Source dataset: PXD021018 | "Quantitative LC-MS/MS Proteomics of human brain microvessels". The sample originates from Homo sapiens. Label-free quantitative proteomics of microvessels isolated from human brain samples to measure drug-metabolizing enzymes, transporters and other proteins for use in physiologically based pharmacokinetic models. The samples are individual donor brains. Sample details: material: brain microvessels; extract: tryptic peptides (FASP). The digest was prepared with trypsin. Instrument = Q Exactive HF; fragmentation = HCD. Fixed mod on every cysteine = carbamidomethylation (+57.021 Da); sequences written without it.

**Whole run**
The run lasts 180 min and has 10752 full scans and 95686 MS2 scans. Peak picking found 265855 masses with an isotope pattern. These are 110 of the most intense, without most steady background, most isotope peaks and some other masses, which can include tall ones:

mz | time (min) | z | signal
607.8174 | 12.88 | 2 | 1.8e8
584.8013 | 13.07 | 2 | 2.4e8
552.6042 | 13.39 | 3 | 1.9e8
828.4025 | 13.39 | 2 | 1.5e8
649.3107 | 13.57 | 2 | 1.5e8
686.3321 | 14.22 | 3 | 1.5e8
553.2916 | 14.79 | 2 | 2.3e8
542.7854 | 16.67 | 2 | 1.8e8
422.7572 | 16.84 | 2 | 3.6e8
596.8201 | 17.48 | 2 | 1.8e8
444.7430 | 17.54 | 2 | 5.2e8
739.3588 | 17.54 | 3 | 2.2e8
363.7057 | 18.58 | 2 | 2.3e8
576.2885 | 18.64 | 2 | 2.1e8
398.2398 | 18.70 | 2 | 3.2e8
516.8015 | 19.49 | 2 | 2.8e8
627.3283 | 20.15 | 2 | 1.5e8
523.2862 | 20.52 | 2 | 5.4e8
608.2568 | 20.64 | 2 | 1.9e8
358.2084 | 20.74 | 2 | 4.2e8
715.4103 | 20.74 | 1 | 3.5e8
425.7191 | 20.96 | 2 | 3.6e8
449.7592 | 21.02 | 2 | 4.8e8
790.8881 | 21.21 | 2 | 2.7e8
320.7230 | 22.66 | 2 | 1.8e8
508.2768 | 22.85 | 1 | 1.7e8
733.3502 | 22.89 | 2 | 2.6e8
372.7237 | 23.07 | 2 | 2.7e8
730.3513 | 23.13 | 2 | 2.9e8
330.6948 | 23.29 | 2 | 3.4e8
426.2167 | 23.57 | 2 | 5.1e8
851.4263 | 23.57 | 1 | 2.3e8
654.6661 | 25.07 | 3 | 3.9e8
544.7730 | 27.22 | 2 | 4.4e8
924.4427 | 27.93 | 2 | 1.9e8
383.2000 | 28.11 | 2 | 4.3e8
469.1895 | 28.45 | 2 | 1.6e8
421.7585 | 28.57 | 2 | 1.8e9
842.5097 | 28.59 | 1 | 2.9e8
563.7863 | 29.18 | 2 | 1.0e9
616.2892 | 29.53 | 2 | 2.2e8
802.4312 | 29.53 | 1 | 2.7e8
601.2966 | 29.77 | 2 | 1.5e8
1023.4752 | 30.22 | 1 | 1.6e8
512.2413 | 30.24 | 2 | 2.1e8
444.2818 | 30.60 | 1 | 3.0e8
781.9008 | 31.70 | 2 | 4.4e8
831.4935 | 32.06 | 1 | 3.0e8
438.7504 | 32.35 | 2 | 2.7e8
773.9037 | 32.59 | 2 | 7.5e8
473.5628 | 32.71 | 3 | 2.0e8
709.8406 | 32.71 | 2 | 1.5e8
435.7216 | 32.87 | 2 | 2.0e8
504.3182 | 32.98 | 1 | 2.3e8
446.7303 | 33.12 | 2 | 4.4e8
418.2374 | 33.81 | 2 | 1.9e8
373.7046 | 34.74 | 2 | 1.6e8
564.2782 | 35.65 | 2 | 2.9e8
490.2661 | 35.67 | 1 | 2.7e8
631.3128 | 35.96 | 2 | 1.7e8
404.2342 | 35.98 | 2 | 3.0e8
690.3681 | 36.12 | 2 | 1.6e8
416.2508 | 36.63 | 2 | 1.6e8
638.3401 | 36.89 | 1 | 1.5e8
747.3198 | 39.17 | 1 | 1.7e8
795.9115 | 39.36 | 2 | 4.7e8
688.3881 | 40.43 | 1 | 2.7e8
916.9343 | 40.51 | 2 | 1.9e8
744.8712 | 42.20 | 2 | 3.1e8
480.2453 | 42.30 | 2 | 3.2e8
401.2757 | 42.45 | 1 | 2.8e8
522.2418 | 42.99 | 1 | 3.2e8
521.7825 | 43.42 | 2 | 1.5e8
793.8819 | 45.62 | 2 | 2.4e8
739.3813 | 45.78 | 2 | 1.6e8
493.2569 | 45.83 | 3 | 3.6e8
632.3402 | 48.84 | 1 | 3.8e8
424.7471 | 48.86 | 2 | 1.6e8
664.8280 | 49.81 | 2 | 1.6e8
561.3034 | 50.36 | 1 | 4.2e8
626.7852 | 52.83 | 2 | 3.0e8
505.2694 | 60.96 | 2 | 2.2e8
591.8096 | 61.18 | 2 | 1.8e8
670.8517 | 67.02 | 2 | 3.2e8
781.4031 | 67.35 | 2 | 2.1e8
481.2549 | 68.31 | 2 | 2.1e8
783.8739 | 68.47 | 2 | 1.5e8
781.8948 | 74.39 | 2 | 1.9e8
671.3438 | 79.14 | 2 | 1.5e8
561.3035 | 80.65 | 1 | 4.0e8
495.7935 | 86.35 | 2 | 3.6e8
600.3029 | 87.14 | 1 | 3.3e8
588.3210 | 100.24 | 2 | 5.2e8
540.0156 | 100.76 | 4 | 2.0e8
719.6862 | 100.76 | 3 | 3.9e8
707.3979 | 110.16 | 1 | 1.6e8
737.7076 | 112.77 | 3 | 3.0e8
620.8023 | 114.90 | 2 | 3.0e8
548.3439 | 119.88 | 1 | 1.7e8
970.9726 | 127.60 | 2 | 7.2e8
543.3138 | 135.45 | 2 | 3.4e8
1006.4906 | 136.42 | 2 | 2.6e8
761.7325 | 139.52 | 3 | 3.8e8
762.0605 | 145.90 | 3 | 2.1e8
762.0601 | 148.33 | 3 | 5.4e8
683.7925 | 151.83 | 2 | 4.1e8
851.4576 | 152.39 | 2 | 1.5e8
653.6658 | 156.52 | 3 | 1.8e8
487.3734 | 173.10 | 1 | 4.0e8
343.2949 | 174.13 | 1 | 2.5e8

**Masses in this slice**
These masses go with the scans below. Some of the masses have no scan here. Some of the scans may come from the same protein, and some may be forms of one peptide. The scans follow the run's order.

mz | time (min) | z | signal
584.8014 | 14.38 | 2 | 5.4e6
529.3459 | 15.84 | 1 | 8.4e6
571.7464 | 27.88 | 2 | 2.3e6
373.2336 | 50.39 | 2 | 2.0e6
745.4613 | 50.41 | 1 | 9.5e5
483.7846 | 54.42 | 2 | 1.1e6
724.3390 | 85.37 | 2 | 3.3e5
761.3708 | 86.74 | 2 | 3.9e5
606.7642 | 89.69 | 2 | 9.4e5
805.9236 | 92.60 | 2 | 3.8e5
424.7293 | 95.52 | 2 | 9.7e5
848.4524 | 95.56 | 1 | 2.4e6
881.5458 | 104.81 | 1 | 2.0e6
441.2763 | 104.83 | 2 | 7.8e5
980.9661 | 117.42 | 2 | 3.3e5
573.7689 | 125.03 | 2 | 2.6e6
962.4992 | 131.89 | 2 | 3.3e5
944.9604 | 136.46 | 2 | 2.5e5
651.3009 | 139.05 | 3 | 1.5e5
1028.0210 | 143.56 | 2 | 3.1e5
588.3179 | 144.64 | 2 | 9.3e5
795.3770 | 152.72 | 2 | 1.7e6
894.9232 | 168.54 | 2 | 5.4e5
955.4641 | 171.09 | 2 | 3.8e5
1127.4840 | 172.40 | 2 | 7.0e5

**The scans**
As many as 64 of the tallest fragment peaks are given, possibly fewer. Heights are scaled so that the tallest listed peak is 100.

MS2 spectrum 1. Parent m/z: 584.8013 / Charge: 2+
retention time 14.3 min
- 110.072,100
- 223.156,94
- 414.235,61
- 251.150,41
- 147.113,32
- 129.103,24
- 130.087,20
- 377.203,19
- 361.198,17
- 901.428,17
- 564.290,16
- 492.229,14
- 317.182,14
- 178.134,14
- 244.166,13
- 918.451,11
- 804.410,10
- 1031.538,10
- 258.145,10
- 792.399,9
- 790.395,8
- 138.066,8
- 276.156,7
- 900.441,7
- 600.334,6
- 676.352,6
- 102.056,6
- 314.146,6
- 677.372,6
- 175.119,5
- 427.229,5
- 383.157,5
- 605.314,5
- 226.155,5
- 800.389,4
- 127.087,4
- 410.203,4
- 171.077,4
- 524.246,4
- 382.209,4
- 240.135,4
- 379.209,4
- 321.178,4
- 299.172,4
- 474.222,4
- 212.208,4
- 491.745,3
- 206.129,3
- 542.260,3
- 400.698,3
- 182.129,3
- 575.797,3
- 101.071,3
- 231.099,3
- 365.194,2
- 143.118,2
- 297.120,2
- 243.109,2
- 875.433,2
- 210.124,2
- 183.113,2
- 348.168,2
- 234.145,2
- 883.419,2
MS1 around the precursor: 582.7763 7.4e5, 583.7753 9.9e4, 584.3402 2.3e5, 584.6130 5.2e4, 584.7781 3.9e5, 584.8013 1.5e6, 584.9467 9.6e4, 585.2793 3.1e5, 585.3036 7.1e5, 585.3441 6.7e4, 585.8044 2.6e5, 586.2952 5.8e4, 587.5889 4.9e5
Peak labels:
147.11,y_1
276.16,y_2
377.20,y_3
492.23,y_4
605.31,y_5
676.35,y_6
790.40,y_7
918.45,y_8
1031.54,y_9
251.15,b_2
379.21,b_3
564.29,b_5
677.37,b_6
792.40,b_7
129.10,y_1-H2O
130.09,y_1-NH3
258.15,y_2-H2O
474.22,y_4-H2O
900.44,y_8-H2O
901.43,y_8-NH3
361.20,b_3-H2O
875.43,b_8-H2O
223.16,a_2
575.80,p-H2O^2+
231.10,int. TE
243.11,int. QN
299.17,int. NAI
314.15,int. QNA
427.23,int. IQNA
101.07,immonium Q
102.06,immonium E
110.07,immonium H
Sequences that fit: {"HIQNAIDTEK": 0.99}
Source protein: ATP synthase peripheral stalk subunit b, mitochondrial (ATP5PB, P24539)

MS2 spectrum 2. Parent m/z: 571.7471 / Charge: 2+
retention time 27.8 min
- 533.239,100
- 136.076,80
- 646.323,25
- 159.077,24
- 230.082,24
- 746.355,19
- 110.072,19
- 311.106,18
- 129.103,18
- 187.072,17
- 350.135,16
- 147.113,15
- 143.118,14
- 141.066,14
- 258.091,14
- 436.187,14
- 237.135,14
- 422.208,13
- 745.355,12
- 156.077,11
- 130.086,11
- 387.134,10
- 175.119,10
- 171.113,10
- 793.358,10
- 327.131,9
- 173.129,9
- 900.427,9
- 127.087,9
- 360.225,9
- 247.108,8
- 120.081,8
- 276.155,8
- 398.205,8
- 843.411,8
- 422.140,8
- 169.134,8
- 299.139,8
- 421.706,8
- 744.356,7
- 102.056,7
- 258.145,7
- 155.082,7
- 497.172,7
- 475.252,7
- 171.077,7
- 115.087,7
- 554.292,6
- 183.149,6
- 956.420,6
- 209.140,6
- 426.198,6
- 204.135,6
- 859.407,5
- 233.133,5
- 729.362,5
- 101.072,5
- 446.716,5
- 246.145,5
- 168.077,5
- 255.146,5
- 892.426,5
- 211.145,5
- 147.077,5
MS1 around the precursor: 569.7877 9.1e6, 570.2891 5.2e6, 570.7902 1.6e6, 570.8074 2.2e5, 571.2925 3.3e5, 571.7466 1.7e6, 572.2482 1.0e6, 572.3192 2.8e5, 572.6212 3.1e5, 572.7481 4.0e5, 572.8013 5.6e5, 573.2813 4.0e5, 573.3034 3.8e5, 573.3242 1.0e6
Peak labels:
147.11,y_1
276.16,y_2
436.19,y_3
533.24,y_4
646.32,y_5
793.36,y_6
956.42,y_7
187.07,b_2
350.14,b_3
497.17,b_4
129.10,y_1-H2O
130.09,y_1-NH3
258.15,y_2-H2O
729.36,y_6-CH4SO
892.43,y_7-CH4SO
159.08,a_2
183.15,int. IP-CO
211.15,int. IP
258.09,int. PC
311.11,int. YM(ox)
387.13,int. PCE
102.06,immonium E
136.08,immonium Y
Sequences that fit: {"GEYM(ox)IPCEK": 0.99}
Source protein: Cathepsin D (CTSD, P07339)

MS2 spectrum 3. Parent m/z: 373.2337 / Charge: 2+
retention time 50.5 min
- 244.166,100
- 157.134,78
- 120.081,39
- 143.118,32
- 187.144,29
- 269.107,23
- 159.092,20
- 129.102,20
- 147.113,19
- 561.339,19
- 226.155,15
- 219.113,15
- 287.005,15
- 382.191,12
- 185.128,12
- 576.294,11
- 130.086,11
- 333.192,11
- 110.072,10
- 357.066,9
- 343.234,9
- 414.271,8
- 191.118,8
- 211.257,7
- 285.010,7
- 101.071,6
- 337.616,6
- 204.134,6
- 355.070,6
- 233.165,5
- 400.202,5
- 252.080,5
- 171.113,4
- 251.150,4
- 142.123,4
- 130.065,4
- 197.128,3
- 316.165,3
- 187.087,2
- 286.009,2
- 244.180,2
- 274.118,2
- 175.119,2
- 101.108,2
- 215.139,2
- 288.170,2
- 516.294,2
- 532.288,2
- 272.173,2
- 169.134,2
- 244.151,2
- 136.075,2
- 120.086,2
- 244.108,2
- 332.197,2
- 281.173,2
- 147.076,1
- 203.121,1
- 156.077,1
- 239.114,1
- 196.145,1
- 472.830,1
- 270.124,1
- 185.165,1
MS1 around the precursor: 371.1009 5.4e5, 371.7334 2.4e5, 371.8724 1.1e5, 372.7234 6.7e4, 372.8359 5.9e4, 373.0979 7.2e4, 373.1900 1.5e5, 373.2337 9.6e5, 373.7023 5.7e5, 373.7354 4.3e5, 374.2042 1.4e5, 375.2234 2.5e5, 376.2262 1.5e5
Peak labels:
147.11,y_1
244.17,y_2
343.23,y_3
414.27,y_4
561.34,y_5
281.17,y_5^2+
185.13,b_2
332.20,b_3
129.10,y_1-H2O
130.09,y_1-NH3
226.16,y_2-H2O
157.13,a_2
143.12,int. AV-CO
169.13,int. VP-CO
171.11,int. AV
191.12,int. FA-CO
197.13,int. VP
219.11,int. FA
101.11,immonium K
120.08,immonium F
Sequences that fit: {"ALFAVPK": 0.95}
Source protein: Cleavage and polyadenylation specificity factor subunit 5 (NUDT21, O43809)

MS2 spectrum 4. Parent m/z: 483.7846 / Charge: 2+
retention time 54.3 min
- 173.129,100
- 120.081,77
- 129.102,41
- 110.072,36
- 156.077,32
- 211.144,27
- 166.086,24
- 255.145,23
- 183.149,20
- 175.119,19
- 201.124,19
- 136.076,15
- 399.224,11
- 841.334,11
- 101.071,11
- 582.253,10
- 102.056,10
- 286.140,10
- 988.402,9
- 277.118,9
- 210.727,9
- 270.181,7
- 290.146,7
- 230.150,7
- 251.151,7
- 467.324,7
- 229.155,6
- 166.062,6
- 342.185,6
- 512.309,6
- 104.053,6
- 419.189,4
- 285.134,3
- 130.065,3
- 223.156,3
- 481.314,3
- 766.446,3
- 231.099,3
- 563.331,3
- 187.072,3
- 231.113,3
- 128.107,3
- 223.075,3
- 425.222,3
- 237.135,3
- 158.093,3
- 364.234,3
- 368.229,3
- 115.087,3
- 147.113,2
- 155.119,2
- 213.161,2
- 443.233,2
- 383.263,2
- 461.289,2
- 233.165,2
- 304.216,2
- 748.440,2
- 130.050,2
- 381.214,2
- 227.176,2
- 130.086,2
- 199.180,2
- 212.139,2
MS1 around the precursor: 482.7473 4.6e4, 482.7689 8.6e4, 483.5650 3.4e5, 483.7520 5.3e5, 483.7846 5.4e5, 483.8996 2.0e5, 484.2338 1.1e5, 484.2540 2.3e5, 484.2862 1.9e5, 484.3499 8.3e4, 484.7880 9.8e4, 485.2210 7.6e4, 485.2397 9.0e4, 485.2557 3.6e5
Peak labels:
156.08,y_1
255.15,y_2
368.23,y_3
481.31,y_4
766.45,y_7
201.12,b_2
237.14,y_2-H2O
748.44,y_7-H2O
173.13,a_2
270.18,int. GVL
286.14,int. VEG
383.26,int. GVLI
399.22,int. EGVL
102.06,immonium E
110.07,immonium H
Sequences that fit: {"TVEGVLIVH": 0.99}
Source protein: Cleavage and polyadenylation specificity factor subunit 5 (NUDT21, O43809)

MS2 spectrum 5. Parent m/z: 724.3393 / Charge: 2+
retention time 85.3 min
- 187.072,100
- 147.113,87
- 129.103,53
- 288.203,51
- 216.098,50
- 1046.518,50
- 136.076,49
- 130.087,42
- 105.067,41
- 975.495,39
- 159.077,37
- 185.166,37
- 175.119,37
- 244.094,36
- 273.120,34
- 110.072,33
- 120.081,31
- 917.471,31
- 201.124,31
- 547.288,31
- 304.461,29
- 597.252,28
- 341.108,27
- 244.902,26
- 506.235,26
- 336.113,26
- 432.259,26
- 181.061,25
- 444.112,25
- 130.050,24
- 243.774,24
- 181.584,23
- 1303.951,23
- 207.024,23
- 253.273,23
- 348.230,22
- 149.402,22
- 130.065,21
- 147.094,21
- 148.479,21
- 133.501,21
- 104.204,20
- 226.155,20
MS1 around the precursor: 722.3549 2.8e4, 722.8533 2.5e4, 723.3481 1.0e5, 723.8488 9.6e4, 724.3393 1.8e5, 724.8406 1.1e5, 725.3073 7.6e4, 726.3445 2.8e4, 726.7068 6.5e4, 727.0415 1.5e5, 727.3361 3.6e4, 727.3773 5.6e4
Peak labels:
147.11,y_1
432.26,y_3
547.29,y_4
917.47,y_7
1046.52,y_8
187.07,b_2
129.10,y_1-H2O
130.09,y_1-NH3
159.08,a_2
Sequences that fit: {"ADSQEELQDWVK": 0.99}
Source protein: 1-phosphatidylinositol 4,5-bisphosphate phosphodiesterase gamma-1 (PLCG1, P19174)

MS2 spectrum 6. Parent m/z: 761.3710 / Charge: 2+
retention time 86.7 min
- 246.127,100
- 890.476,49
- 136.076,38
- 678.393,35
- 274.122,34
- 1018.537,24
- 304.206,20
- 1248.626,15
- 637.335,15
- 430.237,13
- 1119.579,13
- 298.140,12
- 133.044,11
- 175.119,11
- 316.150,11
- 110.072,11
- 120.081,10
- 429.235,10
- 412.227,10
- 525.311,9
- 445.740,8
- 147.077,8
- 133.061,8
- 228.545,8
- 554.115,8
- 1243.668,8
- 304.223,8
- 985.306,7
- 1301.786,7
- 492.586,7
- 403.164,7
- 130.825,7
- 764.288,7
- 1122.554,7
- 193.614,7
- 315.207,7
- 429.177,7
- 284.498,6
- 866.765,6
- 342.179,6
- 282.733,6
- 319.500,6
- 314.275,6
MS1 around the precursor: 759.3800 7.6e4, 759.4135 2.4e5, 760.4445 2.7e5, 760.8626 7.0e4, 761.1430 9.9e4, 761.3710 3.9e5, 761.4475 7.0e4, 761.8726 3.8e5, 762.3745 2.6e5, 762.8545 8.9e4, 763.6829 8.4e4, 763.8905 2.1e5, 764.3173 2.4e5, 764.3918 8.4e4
Peak labels:
175.12,y_1
678.39,y_6
890.48,y_8
445.74,y_8^2+
1018.54,y_10
1119.58,y_11
1248.63,y_12
274.12,b_2
403.16,b_3
133.04,a_1
246.13,a_2
120.08,immonium F
Sequences that fit: {"CIETGAPDGSFLVR": 0.90}
Source protein: 1-phosphatidylinositol 4,5-bisphosphate phosphodiesterase gamma-1 (PLCG1, P19174)

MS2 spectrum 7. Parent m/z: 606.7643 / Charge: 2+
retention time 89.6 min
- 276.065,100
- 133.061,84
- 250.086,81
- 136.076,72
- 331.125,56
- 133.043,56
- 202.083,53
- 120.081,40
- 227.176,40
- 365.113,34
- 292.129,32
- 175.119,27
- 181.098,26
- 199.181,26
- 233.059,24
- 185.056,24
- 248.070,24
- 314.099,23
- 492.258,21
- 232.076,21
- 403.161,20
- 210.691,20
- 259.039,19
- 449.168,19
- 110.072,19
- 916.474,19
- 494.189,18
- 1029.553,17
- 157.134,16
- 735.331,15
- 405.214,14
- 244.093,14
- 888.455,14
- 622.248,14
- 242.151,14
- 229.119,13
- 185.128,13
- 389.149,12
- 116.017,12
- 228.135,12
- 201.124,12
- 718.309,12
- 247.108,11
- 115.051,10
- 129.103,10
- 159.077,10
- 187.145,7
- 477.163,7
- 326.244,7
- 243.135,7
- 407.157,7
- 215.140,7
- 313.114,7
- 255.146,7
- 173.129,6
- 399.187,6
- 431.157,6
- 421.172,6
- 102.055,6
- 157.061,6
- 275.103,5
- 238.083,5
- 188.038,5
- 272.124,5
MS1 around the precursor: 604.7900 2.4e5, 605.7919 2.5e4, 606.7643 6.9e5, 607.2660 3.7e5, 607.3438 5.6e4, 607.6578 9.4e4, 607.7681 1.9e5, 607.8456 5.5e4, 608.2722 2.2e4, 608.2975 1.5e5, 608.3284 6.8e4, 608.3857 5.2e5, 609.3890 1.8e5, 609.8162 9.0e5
Peak labels:
250.09,y_2
365.11,y_3
202.08,b_2
331.13,b_3
494.19,b_4
622.25,b_5
735.33,b_6
232.08,y_2-H2O
185.06,b_2-NH3
313.11,b_3-H2O
314.10,b_3-NH3
477.16,b_4-NH3
718.31,b_6-NH3
389.15,int. IDC
403.16,int. EYQ-H2O
405.21,int. YQL
407.16,int. NEY
421.17,int. EYQ
102.06,immonium E
133.04,immonium C(cam)
136.08,immonium Y
Sequences that fit: {"SNEYQLIDCA": 0.99}
Source protein: Guanine nucleotide-binding protein G(s) subunit alpha isoforms short (GNAS, P63092) (or a close relative)

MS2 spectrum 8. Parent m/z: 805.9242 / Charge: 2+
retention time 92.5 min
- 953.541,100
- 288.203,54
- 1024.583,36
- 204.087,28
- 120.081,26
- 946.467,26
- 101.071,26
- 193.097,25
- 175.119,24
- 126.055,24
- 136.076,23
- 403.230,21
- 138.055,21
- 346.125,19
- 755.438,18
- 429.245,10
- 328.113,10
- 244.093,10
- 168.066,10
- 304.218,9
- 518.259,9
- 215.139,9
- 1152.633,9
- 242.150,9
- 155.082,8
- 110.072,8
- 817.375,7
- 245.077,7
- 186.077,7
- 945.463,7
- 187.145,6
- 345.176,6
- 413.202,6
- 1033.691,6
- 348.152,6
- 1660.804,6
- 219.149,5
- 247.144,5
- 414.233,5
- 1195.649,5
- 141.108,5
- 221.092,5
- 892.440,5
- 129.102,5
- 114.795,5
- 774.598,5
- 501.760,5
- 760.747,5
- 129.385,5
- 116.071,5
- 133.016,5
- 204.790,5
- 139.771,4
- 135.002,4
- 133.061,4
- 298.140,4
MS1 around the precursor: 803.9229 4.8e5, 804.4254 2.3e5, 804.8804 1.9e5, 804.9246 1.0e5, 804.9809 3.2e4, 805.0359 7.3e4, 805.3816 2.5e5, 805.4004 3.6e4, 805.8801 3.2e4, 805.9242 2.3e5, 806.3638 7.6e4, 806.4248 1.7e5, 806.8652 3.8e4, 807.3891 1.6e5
Peak labels:
175.12,y_1
755.44,y_6
953.54,y_8
1024.58,y_9
1152.63,y_10
245.08,b_2
346.13,b_3
328.11,b_3-H2O
414.23,int. TLQA
101.07,immonium Q
Sequences that fit: {"EDTLQAPTPLQIER": 0.99}
Source protein: 1-phosphatidylinositol 4,5-bisphosphate phosphodiesterase gamma-1 (PLCG1, P19174)

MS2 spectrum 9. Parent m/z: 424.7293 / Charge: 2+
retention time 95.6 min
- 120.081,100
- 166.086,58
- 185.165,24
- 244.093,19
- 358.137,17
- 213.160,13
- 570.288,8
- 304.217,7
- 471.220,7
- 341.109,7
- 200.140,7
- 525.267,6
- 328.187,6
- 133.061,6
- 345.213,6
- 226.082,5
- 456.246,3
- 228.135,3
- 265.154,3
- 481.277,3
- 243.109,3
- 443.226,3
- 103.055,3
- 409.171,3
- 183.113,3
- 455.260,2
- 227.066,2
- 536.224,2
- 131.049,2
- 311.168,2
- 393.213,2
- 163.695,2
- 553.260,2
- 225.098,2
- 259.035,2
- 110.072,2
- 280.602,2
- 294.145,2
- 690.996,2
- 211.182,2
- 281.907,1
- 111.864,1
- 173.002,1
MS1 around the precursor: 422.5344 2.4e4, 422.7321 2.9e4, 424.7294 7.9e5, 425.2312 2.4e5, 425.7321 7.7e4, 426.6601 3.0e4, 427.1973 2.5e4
Peak labels:
166.09,y_1
393.21,y_3
213.16,b_2
328.19,b_3
456.25,b_4
570.29,b_5
553.26,b_5-NH3
185.17,a_2
200.14,int. NI-CO
228.14,int. NI
243.11,int. QN
244.09,int. DQ
358.14,int. DQN
471.22,int. DQNI
120.08,immonium F
Sequences that fit: {"LVDQNIF": 0.90}
Source protein: Cathepsin D (CTSD, P07339)

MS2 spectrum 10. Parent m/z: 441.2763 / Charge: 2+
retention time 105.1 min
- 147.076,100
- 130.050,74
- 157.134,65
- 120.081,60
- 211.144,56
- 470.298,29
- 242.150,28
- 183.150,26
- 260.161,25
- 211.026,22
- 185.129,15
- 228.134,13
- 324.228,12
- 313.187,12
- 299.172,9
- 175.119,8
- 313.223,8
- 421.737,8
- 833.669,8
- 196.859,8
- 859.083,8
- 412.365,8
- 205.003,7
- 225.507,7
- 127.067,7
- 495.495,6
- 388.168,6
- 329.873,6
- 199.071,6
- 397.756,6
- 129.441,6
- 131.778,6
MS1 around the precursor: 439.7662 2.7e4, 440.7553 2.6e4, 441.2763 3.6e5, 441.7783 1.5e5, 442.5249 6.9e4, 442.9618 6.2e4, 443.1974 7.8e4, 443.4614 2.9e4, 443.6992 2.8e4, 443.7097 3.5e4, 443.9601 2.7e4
Peak labels:
147.08,y_1
260.16,y_2
470.30,y_4
185.13,b_2
242.15,b_3
313.19,b_4
130.05,y_1-NH3
157.13,a_2
183.15,int. PL-CO
211.14,int. PL
228.13,int. GAV
324.23,int. PLI
Sequences that fit: {"AIGAVPLIQ": 0.99}
Source protein: Cathepsin D (CTSD, P07339)

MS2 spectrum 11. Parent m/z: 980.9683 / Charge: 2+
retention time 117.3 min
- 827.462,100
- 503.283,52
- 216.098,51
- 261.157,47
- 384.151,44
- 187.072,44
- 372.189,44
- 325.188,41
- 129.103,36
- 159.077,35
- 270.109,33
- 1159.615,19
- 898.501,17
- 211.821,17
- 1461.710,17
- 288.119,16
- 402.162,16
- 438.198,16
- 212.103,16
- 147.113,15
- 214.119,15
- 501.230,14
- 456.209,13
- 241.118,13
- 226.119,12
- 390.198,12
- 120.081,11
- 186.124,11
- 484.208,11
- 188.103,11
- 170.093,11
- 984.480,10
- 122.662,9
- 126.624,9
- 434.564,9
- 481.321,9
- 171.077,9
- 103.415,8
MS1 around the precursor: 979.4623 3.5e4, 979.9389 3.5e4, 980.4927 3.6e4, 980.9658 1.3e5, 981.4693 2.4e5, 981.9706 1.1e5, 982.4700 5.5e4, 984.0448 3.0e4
Peak labels:
147.11,y_1
261.16,y_2
390.20,y_3
503.28,y_4
827.46,y_7
898.50,y_8
1159.62,y_11
187.07,b_2
288.12,b_3
402.16,b_4
501.23,b_5
129.10,y_1-H2O
372.19,y_3-H2O
270.11,b_3-H2O
384.15,b_4-H2O
484.21,b_5-NH3
159.08,a_2
186.12,int. NV-CO
188.10,int. TN-CO
212.10,int. PN
214.12,int. NV
216.10,int. TN
325.19,int. PNI
120.08,immonium F
Sequences that fit: {"DATNVGDEGGFAPNILENK": 0.99}
Source protein: Alpha-enolase (ENO1, P06733)

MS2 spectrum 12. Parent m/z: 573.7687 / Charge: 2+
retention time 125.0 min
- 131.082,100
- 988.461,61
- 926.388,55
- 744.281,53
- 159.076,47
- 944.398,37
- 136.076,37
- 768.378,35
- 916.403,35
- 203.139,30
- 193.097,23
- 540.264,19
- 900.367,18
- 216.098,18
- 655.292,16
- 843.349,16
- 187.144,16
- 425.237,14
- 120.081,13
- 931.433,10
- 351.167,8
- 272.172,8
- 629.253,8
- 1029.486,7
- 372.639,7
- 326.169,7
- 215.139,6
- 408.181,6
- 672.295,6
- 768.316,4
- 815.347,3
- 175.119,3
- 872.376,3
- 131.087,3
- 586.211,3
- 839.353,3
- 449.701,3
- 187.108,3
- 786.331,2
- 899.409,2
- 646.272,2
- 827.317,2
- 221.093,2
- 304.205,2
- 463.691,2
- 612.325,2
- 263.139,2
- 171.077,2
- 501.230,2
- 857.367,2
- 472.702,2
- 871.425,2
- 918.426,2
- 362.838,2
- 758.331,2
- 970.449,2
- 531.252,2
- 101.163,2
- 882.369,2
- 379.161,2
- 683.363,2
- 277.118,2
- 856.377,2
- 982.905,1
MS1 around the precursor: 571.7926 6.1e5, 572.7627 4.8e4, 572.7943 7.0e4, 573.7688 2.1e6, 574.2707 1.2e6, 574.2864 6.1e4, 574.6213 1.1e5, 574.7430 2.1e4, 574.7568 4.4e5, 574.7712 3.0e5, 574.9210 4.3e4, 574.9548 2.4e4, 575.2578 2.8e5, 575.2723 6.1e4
Peak labels: no assignments
Sequences that fit: none found

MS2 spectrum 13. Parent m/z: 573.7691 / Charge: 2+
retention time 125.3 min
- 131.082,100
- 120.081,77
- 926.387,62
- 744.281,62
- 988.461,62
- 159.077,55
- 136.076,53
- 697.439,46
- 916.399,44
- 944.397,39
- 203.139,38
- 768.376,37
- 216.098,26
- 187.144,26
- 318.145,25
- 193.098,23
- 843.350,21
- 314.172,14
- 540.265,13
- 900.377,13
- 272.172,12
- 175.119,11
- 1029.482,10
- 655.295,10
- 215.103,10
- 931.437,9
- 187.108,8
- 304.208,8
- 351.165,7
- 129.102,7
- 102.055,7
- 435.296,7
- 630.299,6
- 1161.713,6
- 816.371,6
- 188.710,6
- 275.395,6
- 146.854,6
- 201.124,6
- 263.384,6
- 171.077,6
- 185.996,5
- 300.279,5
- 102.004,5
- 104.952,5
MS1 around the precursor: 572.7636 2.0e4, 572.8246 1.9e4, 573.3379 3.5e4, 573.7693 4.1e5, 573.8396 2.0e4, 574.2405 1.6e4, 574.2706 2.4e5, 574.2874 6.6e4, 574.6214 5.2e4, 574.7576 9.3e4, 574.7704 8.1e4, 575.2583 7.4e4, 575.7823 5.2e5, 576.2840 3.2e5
Peak labels:
655.30,y_6
768.38,y_7
931.44,y_8
988.46,y_9
159.08,b_2
216.10,b_3
131.08,a_2
102.06,immonium E
136.08,immonium Y
Sequences that fit: {"TGGYLTESGYV": 0.40}
Source protein: 5'-3' exoribonuclease 2 (XRN2, Q9H0D6), if the peptide is right

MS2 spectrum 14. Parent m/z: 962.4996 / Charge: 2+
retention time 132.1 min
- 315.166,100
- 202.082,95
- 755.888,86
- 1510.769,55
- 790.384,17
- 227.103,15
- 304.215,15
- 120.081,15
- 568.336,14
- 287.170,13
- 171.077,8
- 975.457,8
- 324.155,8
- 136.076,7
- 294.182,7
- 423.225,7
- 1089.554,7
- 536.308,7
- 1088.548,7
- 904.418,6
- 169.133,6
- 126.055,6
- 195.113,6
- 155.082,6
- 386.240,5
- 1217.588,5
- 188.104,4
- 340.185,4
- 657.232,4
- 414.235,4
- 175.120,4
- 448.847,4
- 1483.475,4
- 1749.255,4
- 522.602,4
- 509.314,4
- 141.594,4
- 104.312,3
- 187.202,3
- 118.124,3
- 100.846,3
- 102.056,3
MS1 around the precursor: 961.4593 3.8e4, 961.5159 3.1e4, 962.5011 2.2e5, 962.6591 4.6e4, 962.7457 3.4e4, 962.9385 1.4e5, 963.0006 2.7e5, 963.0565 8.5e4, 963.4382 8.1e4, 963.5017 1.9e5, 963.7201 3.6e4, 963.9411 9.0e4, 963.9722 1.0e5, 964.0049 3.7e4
Peak labels:
175.12,y_1
790.38,y_6
904.42,y_7
975.46,y_8
1088.55,y_9
1217.59,y_10
1510.77,y_13
755.89,y_13^2+
202.08,b_2
315.17,b_3
414.24,b_4
287.17,a_3
386.24,a_4
195.11,int. PP
227.10,int. PE
294.18,int. VPP
423.23,int. PPVE
536.31,int. PPVEL
102.06,immonium E
120.08,immonium F
1089.55,y_9 13C
Sequences that fit: {"SNLVPPVELANPENQFR": 0.99}
Source protein: Guanine nucleotide-binding protein G(s) subunit alpha isoforms short (GNAS, P63092)

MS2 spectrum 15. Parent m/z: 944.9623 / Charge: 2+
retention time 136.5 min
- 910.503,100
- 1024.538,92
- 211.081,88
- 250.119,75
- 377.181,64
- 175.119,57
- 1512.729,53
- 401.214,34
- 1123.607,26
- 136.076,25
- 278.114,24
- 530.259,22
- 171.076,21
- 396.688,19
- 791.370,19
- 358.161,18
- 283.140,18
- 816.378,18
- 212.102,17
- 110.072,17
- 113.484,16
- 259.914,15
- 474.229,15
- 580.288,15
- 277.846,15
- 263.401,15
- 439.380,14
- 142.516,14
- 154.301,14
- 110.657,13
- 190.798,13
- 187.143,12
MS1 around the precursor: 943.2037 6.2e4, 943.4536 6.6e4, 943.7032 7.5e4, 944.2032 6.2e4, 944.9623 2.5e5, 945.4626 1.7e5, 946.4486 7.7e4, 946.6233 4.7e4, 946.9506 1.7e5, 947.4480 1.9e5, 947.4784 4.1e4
Peak labels:
175.12,y_1
401.21,y_3
530.26,y_4
910.50,y_8
1024.54,y_9
1123.61,y_10
1512.73,y_13
278.11,b_2
377.18,b_3
250.12,a_2
212.10,int. NP
358.16,int. VEE
136.08,immonium Y
Sequences that fit: {"NYVEEMVNPVALEPER": 0.99}
Source protein: 1-phosphatidylinositol 4,5-bisphosphate phosphodiesterase gamma-1 (PLCG1, P19174)

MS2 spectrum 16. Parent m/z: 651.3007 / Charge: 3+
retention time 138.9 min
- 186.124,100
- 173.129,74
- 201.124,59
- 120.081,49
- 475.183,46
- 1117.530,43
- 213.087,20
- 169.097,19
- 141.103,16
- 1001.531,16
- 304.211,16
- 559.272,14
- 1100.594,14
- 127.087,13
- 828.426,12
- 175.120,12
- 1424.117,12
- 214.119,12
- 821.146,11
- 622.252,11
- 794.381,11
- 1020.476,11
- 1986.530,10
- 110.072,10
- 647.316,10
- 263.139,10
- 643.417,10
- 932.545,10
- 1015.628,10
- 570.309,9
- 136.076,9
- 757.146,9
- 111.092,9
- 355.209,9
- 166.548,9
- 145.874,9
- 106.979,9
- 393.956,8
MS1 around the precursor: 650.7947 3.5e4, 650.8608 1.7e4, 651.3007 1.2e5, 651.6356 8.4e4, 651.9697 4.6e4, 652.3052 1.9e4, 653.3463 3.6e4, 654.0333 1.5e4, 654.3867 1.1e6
Peak labels:
355.21,y_3
647.32,y_5
794.38,y_6
1020.48,y_8
1117.53,y_9
559.27,y_9^2+
214.12,b_2
201.12,y_2-NH3
186.12,a_2
213.09,int. PD
475.18,int. PDFD
622.25,int. PDFDF
110.07,immonium H
120.08,immonium F
136.08,immonium Y
Sequences that fit: {"NVPDFDFPPEFYEHAK": 0.90}
Source protein: Guanine nucleotide-binding protein G(s) subunit alpha isoforms short (GNAS, P63092)

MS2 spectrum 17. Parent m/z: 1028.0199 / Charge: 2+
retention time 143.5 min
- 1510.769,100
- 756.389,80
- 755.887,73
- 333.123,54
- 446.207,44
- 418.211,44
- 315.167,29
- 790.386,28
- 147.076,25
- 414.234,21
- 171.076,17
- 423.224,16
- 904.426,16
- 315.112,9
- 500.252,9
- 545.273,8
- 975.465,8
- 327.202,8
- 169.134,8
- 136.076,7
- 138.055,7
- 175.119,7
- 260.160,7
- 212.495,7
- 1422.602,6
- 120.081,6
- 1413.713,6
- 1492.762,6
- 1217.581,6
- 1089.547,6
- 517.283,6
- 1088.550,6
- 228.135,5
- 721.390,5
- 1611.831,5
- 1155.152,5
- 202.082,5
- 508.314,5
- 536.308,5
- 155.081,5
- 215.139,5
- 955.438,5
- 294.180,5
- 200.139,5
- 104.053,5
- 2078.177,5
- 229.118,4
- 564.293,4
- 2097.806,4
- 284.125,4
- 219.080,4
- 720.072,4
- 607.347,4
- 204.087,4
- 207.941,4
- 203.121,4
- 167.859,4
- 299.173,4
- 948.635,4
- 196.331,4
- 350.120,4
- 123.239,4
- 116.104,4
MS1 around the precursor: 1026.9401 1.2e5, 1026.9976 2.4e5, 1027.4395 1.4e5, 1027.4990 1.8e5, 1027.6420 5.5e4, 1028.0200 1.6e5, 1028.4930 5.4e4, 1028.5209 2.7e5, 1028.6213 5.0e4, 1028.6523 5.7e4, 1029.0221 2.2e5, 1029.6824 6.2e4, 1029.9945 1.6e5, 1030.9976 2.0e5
Against scan 14, the neutral mass is about 131.04 Da heavier. Recurring here: scan 14's y_1, y_6, y_7, y_8, y_9, y_10, y_13 and y_13^2+. Shifted by that mass: that scan's b_2 to 333.12 (b_3 here), b_3 to 446.21 (b_4 here), b_4 to 545.27 (b_5 here).
Peak labels:
175.12,y_1
564.29,y_4
790.39,y_6
904.43,y_7
975.47,y_8
1088.55,y_9
1217.58,y_10
1413.71,y_12
1510.77,y_13
755.89,y_13^2+
219.08,b_2
333.12,b_3
446.21,b_4
545.27,b_5
1492.76,y_13-H2O
315.11,b_3-H2O
418.21,a_4
517.28,a_5
200.14,int. NL-CO
202.08,int. SN
228.14,int. NL
229.12,int. VE
294.18,int. VPP
299.17,int. LAN
315.17,int. SNL
327.20,int. NLV
414.23,int. SNLV
423.22,int. PPVE
536.31,int. PPVEL
607.35,int. PPVELA
104.05,immonium M
120.08,immonium F
756.39,y_13^2+ 13C
1089.55,y_9 13C
Sequences that fit: {"MSNLVPPVELANPENQFR": 0.99}
Source protein: Guanine nucleotide-binding protein G(s) subunit alpha isoforms short (GNAS, P63092)

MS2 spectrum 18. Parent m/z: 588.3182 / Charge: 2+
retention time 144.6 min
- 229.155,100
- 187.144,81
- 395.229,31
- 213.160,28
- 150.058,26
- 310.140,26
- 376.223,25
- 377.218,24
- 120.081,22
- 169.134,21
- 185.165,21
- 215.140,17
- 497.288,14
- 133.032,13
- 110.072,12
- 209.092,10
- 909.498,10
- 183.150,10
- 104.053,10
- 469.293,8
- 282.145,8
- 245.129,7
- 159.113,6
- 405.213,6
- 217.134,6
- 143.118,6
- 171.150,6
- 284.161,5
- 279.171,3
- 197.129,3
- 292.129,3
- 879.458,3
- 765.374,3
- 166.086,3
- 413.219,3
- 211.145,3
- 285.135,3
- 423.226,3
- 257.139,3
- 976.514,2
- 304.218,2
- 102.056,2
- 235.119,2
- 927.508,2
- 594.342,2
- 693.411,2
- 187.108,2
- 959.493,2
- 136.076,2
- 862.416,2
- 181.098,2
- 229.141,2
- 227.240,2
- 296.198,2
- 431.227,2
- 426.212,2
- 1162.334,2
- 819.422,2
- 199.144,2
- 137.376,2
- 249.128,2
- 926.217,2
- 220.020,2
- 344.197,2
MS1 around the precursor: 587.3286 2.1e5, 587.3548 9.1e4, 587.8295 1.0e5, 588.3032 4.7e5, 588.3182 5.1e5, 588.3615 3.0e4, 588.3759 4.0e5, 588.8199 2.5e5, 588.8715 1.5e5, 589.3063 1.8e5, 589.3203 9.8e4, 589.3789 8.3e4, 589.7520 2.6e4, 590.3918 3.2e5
Peak labels:
150.06,y_1
249.13,y_2
213.16,b_2
497.29,b_4
594.34,b_5
693.41,b_6
927.51,b_8
909.50,b_8-H2O
185.17,a_2
469.29,a_4
344.20,int. PVF
431.23,int. PVFS
104.05,immonium M
110.07,immonium H
120.08,immonium F
Sequences that fit: {"VIFHPVFSVM": 0.99}
Source protein: Platelet-activating factor acetylhydrolase IB subunit beta (PAFAH1B1, P43034)

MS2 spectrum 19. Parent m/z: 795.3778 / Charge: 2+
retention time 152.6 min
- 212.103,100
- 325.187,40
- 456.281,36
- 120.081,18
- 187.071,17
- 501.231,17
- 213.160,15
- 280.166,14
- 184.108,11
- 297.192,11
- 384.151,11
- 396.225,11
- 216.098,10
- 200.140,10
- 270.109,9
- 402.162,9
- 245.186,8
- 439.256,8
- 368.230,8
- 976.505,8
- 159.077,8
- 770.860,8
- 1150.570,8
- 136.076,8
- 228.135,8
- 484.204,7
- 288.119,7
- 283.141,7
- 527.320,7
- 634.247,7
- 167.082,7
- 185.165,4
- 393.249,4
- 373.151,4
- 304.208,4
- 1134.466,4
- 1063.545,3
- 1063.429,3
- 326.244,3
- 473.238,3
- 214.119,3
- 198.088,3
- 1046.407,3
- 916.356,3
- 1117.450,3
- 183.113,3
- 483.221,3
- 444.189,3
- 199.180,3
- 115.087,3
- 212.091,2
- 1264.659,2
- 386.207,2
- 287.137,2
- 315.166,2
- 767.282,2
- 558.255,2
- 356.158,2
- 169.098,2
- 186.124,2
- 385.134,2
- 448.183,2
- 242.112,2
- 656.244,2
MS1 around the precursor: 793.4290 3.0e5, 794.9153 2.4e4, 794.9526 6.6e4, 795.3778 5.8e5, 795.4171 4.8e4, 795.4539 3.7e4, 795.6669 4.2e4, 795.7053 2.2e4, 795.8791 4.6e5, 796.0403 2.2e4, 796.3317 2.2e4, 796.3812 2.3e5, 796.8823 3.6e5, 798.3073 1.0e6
Compared with scan 11, the neutral mass is about 371.18 Da lighter. The peaks in common include scan 11's b_2, b_3, b_4 and b_5. Shifted by that mass: scan 11's y_7 to 456.28 (y_4 here), y_8 to 527.32 (y_5 here).
Peak labels:
245.19,y_2
456.28,y_4
527.32,y_5
187.07,b_2
288.12,b_3
402.16,b_4
501.23,b_5
558.26,b_6
916.36,b_10
1063.43,b_11
1134.47,b_12
439.26,y_4-NH3
270.11,b_3-H2O
384.15,b_4-H2O
385.13,b_4-NH3
483.22,b_5-H2O
484.20,b_5-NH3
1046.41,b_11-NH3
1117.45,b_12-NH3
159.08,a_2
473.24,a_5
283.14,int. APN
287.14,int. ATN
315.17,int. TNV
325.19,int. PNI
396.23,int. APNI
120.08,immonium F
Sequences that fit: {"DATNVGDEGGFAPNIL": 0.99}
Source protein: Alpha-enolase (ENO1, P06733) (or a close relative)

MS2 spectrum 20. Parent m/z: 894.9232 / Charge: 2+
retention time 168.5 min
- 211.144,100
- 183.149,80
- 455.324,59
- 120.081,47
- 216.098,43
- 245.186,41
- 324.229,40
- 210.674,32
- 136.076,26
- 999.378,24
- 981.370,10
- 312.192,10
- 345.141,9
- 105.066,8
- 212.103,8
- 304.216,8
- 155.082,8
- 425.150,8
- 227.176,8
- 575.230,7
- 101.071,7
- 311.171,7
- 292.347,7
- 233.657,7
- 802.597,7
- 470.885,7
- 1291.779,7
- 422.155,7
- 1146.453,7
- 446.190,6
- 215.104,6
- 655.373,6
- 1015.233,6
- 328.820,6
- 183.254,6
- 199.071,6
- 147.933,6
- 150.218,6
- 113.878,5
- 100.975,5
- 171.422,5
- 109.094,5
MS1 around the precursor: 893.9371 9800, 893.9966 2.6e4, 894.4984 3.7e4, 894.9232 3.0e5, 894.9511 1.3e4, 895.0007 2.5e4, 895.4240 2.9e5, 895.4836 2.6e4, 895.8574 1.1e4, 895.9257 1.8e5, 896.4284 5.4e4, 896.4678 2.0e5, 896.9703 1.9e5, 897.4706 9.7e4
Peak labels:
245.19,y_2
455.32,y_4
216.10,b_2
345.14,b_3
446.19,b_4
575.23,b_5
999.38,b_8
1146.45,b_9
227.18,y_2-H2O
199.07,b_2-NH3
981.37,b_8-H2O
312.19,int. TPL
324.23,int. PLL
425.15,int. CTY
101.07,immonium Q
120.08,immonium F
136.08,immonium Y
Sequences that fit: {"SQETECTYFSTPLLL": 0.99}
Source protein: Malate dehydrogenase, mitochondrial (MDH2, P40926)

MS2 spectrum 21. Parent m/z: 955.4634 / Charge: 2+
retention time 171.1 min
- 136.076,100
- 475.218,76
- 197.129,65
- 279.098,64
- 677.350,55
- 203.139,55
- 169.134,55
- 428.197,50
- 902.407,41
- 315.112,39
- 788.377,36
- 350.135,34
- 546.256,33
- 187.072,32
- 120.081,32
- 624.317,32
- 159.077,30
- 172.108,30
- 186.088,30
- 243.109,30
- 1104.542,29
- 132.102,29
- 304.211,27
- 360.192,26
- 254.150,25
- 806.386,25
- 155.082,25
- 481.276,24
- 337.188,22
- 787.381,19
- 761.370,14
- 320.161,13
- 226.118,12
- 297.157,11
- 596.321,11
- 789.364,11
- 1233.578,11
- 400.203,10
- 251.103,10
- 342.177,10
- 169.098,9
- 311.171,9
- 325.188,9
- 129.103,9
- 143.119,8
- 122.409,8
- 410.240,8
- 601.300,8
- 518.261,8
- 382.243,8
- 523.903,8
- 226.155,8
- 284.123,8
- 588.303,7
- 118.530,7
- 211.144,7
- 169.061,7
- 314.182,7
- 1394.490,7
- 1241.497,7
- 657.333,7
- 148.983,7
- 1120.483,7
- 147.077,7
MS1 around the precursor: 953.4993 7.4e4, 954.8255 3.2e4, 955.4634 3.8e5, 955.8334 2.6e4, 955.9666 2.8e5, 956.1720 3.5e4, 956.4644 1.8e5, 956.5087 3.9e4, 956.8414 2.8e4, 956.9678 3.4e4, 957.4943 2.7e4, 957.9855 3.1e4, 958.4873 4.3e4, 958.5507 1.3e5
Peak labels:
132.10,y_1
203.14,y_2
677.35,y_6
1104.54,y_10
186.09,b_2
243.11,b_3
342.18,b_4
806.39,b_8
1120.48,b_11
1233.58,b_12
169.06,b_2-NH3
601.30,b_6-NH3
657.33,b_7-H2O
788.38,b_8-H2O
789.36,b_8-NH3
314.18,a_4
315.11,int. PGC
320.16,int. GVY
350.14,int. YDA
360.19,int. PVY
428.20,int. PGCL
475.22,int. PVYD
546.26,int. PVYDA
624.32,int. PGCLPV
136.08,immonium Y
Sequences that fit: {"GQGVYLGMPGCLPVYDAL": 0.90}
Source protein: Endoplasmic reticulum resident protein 29 (ERP29, P30040)

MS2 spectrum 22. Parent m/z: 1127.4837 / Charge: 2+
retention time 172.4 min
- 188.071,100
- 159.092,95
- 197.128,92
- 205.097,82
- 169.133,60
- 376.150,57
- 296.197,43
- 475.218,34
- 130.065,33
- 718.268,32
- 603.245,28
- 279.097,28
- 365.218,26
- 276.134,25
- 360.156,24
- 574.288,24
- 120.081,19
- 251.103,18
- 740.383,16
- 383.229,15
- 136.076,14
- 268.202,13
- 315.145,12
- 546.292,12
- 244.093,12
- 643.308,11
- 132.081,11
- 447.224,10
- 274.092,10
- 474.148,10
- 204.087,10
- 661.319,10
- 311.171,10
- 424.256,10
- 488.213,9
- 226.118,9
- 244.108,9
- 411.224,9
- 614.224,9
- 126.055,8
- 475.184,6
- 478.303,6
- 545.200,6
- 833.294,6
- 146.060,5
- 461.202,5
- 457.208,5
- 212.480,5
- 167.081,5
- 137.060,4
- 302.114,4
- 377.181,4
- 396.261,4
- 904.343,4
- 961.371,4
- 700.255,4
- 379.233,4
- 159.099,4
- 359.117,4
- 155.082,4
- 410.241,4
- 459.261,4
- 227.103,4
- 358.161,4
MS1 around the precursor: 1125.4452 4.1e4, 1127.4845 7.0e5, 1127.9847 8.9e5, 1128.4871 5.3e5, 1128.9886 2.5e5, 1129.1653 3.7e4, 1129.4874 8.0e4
Peak labels:
205.10,y_1
276.13,y_2
279.10,b_2
376.15,b_3
475.22,b_4
574.29,b_5
661.32,b_6
315.15,y_3-H2O
457.21,b_4-H2O
643.31,b_6-H2O
251.10,a_2
447.22,a_4
546.29,a_5
296.20,int. PVV
358.16,int. IED
359.12,int. DQD
360.16,int. DPF
383.23,int. PVVS
459.26,int. YPVV
474.15,int. DQDD
475.18,int. DPFD
488.21,int. PFDQ
545.20,int. QDDW
603.25,int. PFDQD
718.27,int. PFDQDD
120.08,immonium F
136.08,immonium Y
159.09,immonium W
Sequences that fit: {"DYPVVSIEDPFDQDDWGAW": 0.90}
Source protein: Alpha-enolase (ENO1, P06733)

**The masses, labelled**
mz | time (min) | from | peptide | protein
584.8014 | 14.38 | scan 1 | HIQNAIDTEK | ATP5PB
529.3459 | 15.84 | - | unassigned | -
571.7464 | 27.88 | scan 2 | GEYM(ox)IPCEK | CTSD
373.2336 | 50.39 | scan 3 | ALFAVPK | NUDT21
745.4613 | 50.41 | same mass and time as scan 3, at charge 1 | ALFAVPK | NUDT21
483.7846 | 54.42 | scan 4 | TVEGVLIVH | NUDT21
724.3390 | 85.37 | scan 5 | ADSQEELQDWVK | PLCG1
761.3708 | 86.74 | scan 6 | CIETGAPDGSFLVR | PLCG1
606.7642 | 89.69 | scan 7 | SNEYQLIDCA | GNAS (or a close relative)
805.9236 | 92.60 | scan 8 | EDTLQAPTPLQIER | PLCG1
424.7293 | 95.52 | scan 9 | LVDQNIF | CTSD
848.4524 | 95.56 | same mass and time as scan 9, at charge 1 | LVDQNIF | CTSD
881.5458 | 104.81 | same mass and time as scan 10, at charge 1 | AIGAVPLIQ | CTSD
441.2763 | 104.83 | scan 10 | AIGAVPLIQ | CTSD
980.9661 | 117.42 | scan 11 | DATNVGDEGGFAPNILENK | ENO1
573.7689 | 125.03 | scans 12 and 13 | TGGYLTESGYV (only a guess) | XRN2, if the peptide is right
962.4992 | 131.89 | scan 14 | SNLVPPVELANPENQFR | GNAS
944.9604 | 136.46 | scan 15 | NYVEEMVNPVALEPER | PLCG1
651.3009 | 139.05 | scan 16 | NVPDFDFPPEFYEHAK | GNAS
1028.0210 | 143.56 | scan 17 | MSNLVPPVELANPENQFR | GNAS
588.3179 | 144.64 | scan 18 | VIFHPVFSVM | PAFAH1B1
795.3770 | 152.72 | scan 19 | DATNVGDEGGFAPNIL | ENO1 (or a close relative)
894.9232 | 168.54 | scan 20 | SQETECTYFSTPLLL | MDH2
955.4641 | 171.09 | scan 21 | GQGVYLGMPGCLPVYDAL | ERP29
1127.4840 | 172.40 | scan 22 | DYPVVSIEDPFDQDDWGAW | ENO1

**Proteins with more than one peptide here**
- Scans 2, 9 and 10: 3 peptides of Cathepsin D (CTSD, P07339). These scans cover residues 223-229 and 314-331 of its 412 residues.
- Scans 3 and 4: 2 peptides of Cleavage and polyadenylation specificity factor subunit 5 (NUDT21, O43809). These scans cover residues 79-87 and 183-189 of its 227 residues.
- Scans 5, 6, 8 and 15: 4 peptides of 1-phosphatidylinositol 4,5-bisphosphate phosphodiesterase gamma-1 (PLCG1, P19174). These scans cover residues 142-155, 573-586, 844-859 and 913-924 of its 1290 residues.
- Scans 7, 14, 16 and 17: 4 peptides of Guanine nucleotide-binding protein G(s) subunit alpha isoforms short (GNAS, P63092). These scans cover residues 110-127, 136-151 and 166-175 of its 394 residues. 1 of the peptides could also come from a close relative.
- Scans 11, 19 and 22: 3 peptides of Alpha-enolase (ENO1, P06733). These scans cover residues 203-221 and 286-304 of its 434 residues. 1 of the peptides could also come from a close relative.